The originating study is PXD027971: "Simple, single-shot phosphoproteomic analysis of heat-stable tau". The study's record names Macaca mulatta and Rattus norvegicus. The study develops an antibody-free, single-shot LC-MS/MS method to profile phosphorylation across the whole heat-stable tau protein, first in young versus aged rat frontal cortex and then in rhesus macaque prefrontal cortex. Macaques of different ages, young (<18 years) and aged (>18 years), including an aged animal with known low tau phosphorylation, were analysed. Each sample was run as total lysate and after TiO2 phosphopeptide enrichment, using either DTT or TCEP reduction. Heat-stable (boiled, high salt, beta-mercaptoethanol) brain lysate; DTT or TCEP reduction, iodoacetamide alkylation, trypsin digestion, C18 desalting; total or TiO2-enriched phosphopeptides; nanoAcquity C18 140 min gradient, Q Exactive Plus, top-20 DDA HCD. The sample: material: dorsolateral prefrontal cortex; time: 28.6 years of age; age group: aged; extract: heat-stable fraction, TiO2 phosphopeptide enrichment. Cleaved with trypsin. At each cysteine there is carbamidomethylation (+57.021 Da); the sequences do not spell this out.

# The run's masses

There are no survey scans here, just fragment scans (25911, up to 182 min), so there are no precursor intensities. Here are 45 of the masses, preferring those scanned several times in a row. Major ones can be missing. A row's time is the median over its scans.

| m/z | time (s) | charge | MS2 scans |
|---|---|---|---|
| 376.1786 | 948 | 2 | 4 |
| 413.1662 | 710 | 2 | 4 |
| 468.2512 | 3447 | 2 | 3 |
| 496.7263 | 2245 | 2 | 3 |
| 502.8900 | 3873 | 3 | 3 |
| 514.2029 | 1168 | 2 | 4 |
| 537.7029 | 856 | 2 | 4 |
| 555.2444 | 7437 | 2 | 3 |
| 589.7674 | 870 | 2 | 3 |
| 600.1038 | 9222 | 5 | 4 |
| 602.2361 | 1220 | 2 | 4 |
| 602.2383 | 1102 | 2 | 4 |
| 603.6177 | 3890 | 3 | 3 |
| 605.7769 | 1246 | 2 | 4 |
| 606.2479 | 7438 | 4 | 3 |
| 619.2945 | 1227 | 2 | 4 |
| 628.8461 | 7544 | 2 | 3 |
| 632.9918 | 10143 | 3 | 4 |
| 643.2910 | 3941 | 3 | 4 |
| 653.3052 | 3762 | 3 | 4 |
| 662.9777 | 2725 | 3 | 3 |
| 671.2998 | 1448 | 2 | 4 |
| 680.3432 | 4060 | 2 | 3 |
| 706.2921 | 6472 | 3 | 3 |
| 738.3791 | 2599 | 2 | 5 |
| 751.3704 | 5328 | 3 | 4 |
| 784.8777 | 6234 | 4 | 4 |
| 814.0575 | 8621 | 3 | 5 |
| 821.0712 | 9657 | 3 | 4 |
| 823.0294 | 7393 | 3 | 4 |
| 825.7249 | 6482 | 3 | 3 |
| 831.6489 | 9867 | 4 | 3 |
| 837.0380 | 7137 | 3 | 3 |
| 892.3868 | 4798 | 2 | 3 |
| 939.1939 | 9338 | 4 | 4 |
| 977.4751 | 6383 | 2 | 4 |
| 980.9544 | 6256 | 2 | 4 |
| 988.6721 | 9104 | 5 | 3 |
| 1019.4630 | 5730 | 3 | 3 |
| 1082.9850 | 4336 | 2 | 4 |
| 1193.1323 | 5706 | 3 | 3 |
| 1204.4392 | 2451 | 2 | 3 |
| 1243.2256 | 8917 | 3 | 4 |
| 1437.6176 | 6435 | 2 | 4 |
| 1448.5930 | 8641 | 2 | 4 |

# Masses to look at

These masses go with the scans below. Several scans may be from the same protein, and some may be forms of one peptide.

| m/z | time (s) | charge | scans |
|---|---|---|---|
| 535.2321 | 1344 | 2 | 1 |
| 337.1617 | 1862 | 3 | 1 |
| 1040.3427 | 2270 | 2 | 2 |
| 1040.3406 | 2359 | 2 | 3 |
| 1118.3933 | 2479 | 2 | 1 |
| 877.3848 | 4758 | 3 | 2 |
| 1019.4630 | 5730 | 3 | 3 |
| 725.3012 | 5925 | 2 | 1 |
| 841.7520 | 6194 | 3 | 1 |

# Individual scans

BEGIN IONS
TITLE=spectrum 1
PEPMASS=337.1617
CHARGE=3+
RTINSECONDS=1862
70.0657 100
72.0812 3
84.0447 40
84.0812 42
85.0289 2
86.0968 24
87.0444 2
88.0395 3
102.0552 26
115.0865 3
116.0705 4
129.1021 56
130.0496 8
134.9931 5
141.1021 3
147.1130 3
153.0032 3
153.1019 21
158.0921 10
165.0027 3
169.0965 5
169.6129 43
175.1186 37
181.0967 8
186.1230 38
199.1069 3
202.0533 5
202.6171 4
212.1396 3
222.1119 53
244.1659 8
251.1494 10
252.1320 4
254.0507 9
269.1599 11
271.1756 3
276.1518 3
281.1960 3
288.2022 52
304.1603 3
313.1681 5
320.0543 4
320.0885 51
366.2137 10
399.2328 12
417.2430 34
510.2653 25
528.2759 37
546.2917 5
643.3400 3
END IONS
Sequence: GKT[+79.9663]PEEIR [99%]
Fragment annotation:
mz,ion
175.1186,y1
288.2022,y2
417.2430,y3
546.2917,y4
643.3400,y5
186.1230,b2
158.0921,y1-NH3
271.1756,y2-NH3
399.2328,y3-H2O
528.2759,y4-H2O
313.1681,y5-H2O++
169.0965,b2-NH3
269.1599,b3-H3PO4
366.2137,b4-H3PO4
70.0657,P immonium
84.0447,E-H2O immonium
84.0812,K-NH3 immonium
86.0968,L/I immonium
102.0552,E immonium

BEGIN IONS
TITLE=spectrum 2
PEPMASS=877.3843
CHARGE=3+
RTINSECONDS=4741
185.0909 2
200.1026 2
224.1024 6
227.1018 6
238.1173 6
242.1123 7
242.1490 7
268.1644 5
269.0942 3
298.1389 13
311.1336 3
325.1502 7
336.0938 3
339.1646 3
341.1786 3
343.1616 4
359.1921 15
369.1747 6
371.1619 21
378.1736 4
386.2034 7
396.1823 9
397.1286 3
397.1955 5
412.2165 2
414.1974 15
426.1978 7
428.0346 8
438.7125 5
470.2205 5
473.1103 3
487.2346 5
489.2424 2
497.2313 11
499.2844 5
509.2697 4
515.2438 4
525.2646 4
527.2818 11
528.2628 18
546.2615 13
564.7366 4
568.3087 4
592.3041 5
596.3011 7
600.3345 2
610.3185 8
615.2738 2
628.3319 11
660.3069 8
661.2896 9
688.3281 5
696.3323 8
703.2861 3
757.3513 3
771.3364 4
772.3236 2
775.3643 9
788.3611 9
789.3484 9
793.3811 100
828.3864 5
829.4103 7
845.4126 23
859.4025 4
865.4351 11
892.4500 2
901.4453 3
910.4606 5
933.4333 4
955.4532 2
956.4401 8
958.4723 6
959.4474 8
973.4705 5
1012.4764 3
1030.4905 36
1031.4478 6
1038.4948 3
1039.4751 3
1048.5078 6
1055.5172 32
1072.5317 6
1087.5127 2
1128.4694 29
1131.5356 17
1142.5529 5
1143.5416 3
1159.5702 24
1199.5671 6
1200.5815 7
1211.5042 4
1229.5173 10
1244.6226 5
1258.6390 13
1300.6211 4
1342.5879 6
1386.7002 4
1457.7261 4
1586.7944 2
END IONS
Sequence: LQSTEFS[+79.9663]PSGSETGSPGLQNGEGQR [45%]; LQS[+79.9663]TEFSPSGSETGSPGLQNGEGQR [20%]; LQST[+79.9663]EFSPSGSETGSPGLQNGEGQR [10%]; LQSTEFSPS[+79.9663]GSETGSPGLQNGEGQR [10%]
The site of the modification is ambiguous.
Fragment annotation under the best match:
mz,ion
489.2424,y4
546.2615,y5
660.3069,y6
788.3611,y7
901.4453,y8
958.4723,y9
1055.5172,y10
528.2628,y10++
1142.5529,y11
1199.5671,y12
1300.6211,y13
242.1490,b2
771.3364,y7-NH3
1038.4948,y10-NH3
412.2165,b4-H2O
688.3281,b6-H2O
775.3643,b7-H3PO4
959.4474,b9-H3PO4

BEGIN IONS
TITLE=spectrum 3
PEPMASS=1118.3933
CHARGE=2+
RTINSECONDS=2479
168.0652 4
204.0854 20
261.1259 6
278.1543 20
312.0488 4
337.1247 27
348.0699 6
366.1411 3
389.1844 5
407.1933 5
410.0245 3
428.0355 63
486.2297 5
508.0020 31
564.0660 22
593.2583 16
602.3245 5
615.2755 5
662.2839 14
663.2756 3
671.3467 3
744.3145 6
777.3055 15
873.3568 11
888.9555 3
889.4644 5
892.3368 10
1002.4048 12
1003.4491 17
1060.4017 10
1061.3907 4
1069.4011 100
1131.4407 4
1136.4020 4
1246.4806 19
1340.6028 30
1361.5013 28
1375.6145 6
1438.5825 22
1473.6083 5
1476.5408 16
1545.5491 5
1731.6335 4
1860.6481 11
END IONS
Sequence: RAEEEEEEEDDDS[+79.9663]GEEMK [99%]
Fragment annotation:
mz,ion
278.1543,y2
407.1933,y3
593.2583,y5
486.2297,b4
615.2755,b5
744.3145,b6
873.3568,b7
1002.4048,b8
1131.4407,b9
1246.4806,b10
1361.5013,b11
1476.5408,b12
261.1259,y2-NH3
389.1844,y3-H2O
662.2839,y6-H3PO4
777.3055,y7-H3PO4
892.3368,y8-H3PO4
1136.4020,y10-H3PO4
1545.5491,b13-H3PO4
1731.6335,b15-H3PO4
1860.6481,b16-H3PO4
1069.4011,p-H3PO4++

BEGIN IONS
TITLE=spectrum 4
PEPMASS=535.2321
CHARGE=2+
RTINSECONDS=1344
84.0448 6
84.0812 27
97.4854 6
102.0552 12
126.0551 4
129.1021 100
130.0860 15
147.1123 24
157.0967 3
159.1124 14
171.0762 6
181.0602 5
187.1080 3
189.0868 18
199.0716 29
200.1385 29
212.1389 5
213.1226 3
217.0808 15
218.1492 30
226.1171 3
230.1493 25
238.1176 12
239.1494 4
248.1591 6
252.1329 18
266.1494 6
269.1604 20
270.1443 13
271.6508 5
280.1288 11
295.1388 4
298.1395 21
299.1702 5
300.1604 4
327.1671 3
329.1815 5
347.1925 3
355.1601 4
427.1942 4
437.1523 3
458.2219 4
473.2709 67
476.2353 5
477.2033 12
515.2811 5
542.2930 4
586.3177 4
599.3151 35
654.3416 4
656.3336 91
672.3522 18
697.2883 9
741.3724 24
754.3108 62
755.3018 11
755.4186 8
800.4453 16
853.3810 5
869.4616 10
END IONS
Sequence: ESVGGS[+79.9663]PQTK [99%]
Fragment annotation:
mz,ion
147.1123,y1
248.1591,y2
473.2709,y4
697.2883,y6
754.3108,y7
853.3810,y8
427.1942,y8++
217.0808,b2
129.1021,y1-H2O
130.0860,y1-NH3
230.1493,y2-H2O
542.2930,y5-H3PO4
271.6508,y5-H3PO4++
599.3151,y6-H3PO4
300.1604,y6-H3PO4++
656.3336,y7-H3PO4
199.0716,b2-H2O
298.1395,b3-H2O
355.1601,b4-H2O
102.0552,a1
189.0868,a2
157.0967,internal-VG
159.1124,internal-SV-CO
187.1080,internal-SV
226.1171,internal-PQ
327.1671,internal-PQT
84.0448,E-H2O immonium
84.0812,K-NH3 immonium

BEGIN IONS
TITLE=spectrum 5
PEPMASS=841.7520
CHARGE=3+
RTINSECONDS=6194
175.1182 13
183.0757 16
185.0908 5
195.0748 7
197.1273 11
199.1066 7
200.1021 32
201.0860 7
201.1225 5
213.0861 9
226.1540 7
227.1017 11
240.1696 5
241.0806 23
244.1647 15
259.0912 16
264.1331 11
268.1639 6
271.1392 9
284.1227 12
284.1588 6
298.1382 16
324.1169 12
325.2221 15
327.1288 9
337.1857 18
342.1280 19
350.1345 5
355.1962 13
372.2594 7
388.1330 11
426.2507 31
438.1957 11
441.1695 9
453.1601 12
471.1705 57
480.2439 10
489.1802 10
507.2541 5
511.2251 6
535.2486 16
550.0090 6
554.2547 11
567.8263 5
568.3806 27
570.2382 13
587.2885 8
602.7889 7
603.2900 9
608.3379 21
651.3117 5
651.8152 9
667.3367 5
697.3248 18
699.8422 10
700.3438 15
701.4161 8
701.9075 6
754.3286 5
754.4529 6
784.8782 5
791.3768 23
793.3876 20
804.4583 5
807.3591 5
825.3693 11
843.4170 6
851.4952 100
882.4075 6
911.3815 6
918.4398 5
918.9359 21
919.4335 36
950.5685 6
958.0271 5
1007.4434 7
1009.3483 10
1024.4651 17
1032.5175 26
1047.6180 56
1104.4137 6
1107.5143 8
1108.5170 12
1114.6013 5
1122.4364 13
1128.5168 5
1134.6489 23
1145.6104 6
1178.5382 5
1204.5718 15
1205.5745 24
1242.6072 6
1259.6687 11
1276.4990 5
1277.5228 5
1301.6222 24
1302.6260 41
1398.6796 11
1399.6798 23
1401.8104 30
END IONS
Sequence: AQAGGGS[+79.9663]PTSDLPGLSPVPGEPVKPK [98%]
Fragment annotation:
mz,ion
244.1647,y2
372.2594,y3
568.3806,y5
754.4529,y7
851.4952,y8
426.2507,y8++
950.5685,y9
1047.6180,y10
1134.6489,y11
567.8263,y11++
1401.8104,y14
958.0271,y19++
200.1021,b2
271.1392,b3
1009.3483,b11
1122.4364,b12
226.1540,y2-H2O
1032.5175,y20-H2O++
183.0757,b2-NH3
511.2251,b7-H3PO4
911.3815,b11-H3PO4
1024.4651,b12-H3PO4
1178.5382,b14-H3PO4
268.1639,internal-LPG
284.1227,internal-PGE
284.1588,internal-SPV
325.2221,internal-PVK
355.1962,internal-PGLS
480.2439,internal-PVPGE
608.3379,internal-PGEPVK

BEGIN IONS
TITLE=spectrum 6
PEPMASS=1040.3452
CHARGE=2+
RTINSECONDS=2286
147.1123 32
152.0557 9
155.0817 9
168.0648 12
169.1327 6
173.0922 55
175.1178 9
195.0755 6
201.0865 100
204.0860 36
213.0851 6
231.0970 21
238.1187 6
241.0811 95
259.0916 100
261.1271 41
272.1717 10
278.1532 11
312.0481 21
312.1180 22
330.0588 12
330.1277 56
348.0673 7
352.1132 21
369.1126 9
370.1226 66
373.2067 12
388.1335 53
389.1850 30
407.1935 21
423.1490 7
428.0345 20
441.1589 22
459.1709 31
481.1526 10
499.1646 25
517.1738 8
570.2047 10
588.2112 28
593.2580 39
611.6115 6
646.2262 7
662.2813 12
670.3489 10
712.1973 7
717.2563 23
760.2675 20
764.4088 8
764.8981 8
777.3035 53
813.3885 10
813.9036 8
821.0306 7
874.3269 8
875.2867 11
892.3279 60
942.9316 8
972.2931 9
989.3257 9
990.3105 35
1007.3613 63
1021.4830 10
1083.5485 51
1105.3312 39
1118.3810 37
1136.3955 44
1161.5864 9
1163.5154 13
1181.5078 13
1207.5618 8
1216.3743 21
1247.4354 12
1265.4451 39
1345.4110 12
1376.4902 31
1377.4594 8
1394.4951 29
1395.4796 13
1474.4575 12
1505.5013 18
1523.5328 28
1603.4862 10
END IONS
Compared with scan 3, this peptide measures about 156.10 Da lighter. Shared peaks include scan 3's y2, y3 and y5. Shifted by that mass: scan 3's b4 to 330.1277 (b3 here), b5 to 459.1709 (b4 here), b6 to 588.2112 (b5 here), b7 to 717.2563 (b6 here).
Sequence: AEEEEEEEDDDS[+79.9663]GEEMK [99%]
Fragment annotation:
mz,ion
147.1123,y1
278.1532,y2
407.1935,y3
593.2580,y5
760.2675,y6
875.2867,y7
990.3105,y8
1105.3312,y9
201.0865,b2
330.1277,b3
459.1709,b4
588.2112,b5
717.2563,b6
261.1271,y2-NH3
389.1850,y3-H2O
662.2813,y6-H3PO4
777.3035,y7-H3PO4
892.3279,y8-H3PO4
972.2931,y8-H2O
1007.3613,y9-H3PO4
1136.3955,y10-H3PO4
1216.3743,y10-H2O
1265.4451,y11-H3PO4
1345.4110,y11-H2O
1394.4951,y12-H3PO4
1474.4575,y12-H2O
1523.5328,y13-H3PO4
1603.4862,y13-H2O
312.1180,b3-H2O
441.1589,b4-H2O
570.2047,b5-H2O
173.0922,a2
231.0970,internal-EE-CO
241.0811,internal-EE-H2O
259.0916,internal-EE
370.1226,internal-EEE-H2O
388.1335,internal-EEE
517.1738,internal-EEEE

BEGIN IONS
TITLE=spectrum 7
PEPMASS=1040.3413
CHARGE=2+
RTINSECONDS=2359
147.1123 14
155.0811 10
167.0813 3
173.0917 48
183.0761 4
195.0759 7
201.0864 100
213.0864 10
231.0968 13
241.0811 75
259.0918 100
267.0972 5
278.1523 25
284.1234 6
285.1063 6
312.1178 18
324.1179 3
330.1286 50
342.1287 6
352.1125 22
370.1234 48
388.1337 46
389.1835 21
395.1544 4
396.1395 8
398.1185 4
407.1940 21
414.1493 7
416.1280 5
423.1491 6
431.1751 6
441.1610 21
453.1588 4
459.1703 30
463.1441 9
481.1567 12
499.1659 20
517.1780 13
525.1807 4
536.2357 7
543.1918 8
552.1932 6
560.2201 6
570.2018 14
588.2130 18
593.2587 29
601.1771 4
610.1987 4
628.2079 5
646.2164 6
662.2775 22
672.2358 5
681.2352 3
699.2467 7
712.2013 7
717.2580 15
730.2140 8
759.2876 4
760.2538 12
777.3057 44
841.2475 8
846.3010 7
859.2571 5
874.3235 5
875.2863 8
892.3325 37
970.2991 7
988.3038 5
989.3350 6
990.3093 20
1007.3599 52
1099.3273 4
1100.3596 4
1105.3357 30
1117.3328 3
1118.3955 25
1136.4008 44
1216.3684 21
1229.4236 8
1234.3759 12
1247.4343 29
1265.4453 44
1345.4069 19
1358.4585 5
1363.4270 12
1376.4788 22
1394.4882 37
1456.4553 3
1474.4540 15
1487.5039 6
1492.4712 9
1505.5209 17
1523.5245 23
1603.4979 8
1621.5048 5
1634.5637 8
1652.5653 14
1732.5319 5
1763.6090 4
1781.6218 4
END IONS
Same precursor as scan 6. Recurring here: that scan's y1, y2, y3, y5, y6, y7, y8 and y9.
Sequence: AEEEEEEEDDDS[+79.9663]GEEMK [99%]
Fragment annotation:
mz,ion
147.1123,y1
278.1523,y2
407.1940,y3
536.2357,y4
593.2587,y5
760.2538,y6
875.2863,y7
990.3093,y8
1105.3357,y9
1234.3759,y10
1363.4270,y11
1492.4712,y12
1621.5048,y13
201.0864,b2
330.1286,b3
459.1703,b4
588.2130,b5
717.2580,b6
846.3010,b7
389.1835,y3-H2O
662.2775,y6-H3PO4
777.3057,y7-H3PO4
892.3325,y8-H3PO4
1007.3599,y9-H3PO4
1136.4008,y10-H3PO4
1216.3684,y10-H2O
1265.4453,y11-H3PO4
1345.4069,y11-H2O
1394.4882,y12-H3PO4
1474.4540,y12-H2O
1523.5245,y13-H3PO4
1603.4979,y13-H2O
1652.5653,y14-H3PO4
1732.5319,y14-H2O
1781.6218,y15-H3PO4
183.0761,b2-H2O
312.1178,b3-H2O
441.1610,b4-H2O
570.2018,b5-H2O
699.2467,b6-H2O
173.0917,a2
431.1751,a4
560.2201,a5
231.0968,internal-EE-CO
241.0811,internal-EE-H2O
259.0918,internal-EE
370.1234,internal-EEE-H2O
388.1337,internal-EEE
517.1780,internal-EEEE

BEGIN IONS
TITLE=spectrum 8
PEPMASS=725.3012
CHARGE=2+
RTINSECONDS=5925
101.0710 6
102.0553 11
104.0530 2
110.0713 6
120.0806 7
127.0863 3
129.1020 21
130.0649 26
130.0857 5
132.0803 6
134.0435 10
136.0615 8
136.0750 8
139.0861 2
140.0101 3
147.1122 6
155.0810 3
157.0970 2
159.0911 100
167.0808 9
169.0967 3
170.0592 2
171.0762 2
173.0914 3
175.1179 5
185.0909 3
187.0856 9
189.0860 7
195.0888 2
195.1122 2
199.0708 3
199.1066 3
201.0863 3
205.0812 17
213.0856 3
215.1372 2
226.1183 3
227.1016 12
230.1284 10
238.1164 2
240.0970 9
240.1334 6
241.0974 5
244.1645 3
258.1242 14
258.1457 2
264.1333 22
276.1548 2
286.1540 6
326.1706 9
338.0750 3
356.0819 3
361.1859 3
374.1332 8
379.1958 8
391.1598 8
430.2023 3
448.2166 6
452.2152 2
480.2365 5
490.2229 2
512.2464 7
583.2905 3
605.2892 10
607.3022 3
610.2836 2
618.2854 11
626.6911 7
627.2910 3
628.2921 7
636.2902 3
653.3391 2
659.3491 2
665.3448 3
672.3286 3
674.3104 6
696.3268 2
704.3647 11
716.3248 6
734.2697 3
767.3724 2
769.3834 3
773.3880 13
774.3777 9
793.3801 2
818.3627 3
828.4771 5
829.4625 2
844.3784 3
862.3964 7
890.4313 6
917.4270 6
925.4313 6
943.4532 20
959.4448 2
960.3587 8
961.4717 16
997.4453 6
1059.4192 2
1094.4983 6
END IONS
Sequence: STS[+79.9663]PPPSPEVWAD [85%]; S[+79.9663]TSPPPSPEVWAD [5%]
The site of the modification is ambiguous.
Fragment annotation under the best match:
mz,ion
134.0435,y1
205.0812,y2
391.1598,y3
490.2229,y4
716.3248,y6
997.4453,y9
1094.4983,y10
189.0860,b2
356.0819,b3
734.2697,b7
960.3587,b9
1059.4192,b10
171.0762,b2-H2O
338.0750,b3-H2O
452.2152,b5-H3PO4
636.2902,b7-H3PO4
862.3964,b9-H3PO4
961.4717,b10-H3PO4
326.1706,internal-PEV
379.1958,internal-PPPS
512.2464,internal-PEVW
605.2892,internal-PPPSPE
607.3022,internal-PPSPEV
696.3268,internal-PSPEVW
102.0553,E immonium
159.0911,W immonium

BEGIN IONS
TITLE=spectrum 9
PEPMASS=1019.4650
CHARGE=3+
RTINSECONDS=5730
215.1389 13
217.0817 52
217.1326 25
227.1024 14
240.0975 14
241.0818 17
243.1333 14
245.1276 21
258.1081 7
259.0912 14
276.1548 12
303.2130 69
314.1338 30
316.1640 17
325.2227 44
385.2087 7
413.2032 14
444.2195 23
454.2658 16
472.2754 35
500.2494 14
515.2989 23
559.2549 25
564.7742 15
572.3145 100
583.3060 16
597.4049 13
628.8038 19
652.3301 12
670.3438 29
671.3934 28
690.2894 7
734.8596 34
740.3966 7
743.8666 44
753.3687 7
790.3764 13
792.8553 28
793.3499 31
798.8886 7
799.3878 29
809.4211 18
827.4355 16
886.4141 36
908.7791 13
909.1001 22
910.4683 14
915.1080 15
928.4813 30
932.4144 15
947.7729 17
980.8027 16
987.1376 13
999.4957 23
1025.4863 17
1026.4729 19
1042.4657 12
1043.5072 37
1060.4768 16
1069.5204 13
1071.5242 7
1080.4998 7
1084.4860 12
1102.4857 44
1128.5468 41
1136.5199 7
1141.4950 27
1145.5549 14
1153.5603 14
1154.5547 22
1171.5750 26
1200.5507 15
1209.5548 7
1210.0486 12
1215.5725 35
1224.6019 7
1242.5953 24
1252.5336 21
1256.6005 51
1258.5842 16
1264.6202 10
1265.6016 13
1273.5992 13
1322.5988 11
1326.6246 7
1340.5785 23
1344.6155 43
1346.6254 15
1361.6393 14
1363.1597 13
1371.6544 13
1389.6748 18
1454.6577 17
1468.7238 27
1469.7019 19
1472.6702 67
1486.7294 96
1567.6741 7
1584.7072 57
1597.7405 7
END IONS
Sequence: SEPVKEESSELEQPFAQDTSS[+79.9663]VGPDRK [85%]; SEPVKEESSELEQPFAQDTS[+79.9663]SVGPDRK [15%]
The site of the modification is ambiguous.
Fragment annotation under the best match:
mz,ion
303.2130,y2
515.2989,y4
572.3145,y5
671.3934,y6
1026.4729,y9
1141.4950,y10
1340.5785,y12
1584.7072,y14
792.8553,y14++
1042.4657,y18++
1322.5988,y23++
217.0817,b2
314.1338,b3
413.2032,b4
670.3438,b6
799.3878,b7
886.4141,b8
1102.4857,b10
1215.5725,b11
1344.6155,b12
1472.6702,b13
740.3966,y7-H3PO4
827.4355,y8-H3PO4
928.4813,y9-H3PO4
1043.5072,y10-H3PO4
1171.5750,y11-H3PO4
1252.5336,y11-NH3
1242.5953,y12-H3PO4
1389.6748,y13-H3PO4
1486.7294,y14-H3PO4
1567.6741,y14-NH3
743.8666,y14-H3PO4++
1080.4998,y20-H3PO4++
1209.5548,y22-H3PO4++
1273.5992,y23-H3PO4++
1371.6544,y25-H3PO4++
652.3301,b6-H2O
1084.4860,b10-H2O
1326.6246,b12-H2O
1454.6577,b13-H2O
385.2087,a4
215.1389,internal-EL-CO
217.1326,internal-PF-CO
227.1024,internal-EP
240.0975,internal-EQ-H2O
241.0818,internal-EE-H2O
243.1333,internal-EL
245.1276,internal-PF
258.1081,internal-EQ
259.0912,internal-EE
316.1640,internal-PFA
325.2227,internal-PVK
454.2658,internal-EPVK
559.2549,internal-PFAQD
583.3060,internal-PVKEE
793.3499,y14++ M+1
1210.0486,y22-H3PO4++ M+1

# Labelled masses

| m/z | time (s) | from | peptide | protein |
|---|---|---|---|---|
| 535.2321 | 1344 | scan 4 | ESVGGS[+79.9663]PQTK | DMTN |
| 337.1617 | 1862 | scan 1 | GKT[+79.9663]PEEIR | Skp1 |
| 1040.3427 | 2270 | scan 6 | AEEEEEEEDDDS[+79.9663]GEEMK | DMTN |
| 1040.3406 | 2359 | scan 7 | AEEEEEEEDDDS[+79.9663]GEEMK | DMTN |
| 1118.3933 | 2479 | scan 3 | RAEEEEEEEDDDS[+79.9663]GEEMK | DMTN |
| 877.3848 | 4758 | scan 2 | LQSTEFS[+79.9663]PSGSETGSPGLQNGEGQR (site uncertain) | DMTN |
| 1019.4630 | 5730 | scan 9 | SEPVKEESSELEQPFAQDTSS[+79.9663]VGPDRK (site uncertain) | Scaffold attachment factor B1 isoform 2 (H9FY80) |
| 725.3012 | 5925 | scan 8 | STS[+79.9663]PPPSPEVWAD (site uncertain) | DMTN |
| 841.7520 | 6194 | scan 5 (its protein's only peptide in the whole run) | AQAGGGS[+79.9663]PTSDLPGLSPVPGEPVKPK | RGS12 (rests on one peptide) |

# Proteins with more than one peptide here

- Scans 2, 3, 4, 6, 7 and 8: 5 peptides of Dematin (DMTN, I0FPW9). These scans cover residues 90-102, 151-160, 214-231 and 301-325 of its 405 residues.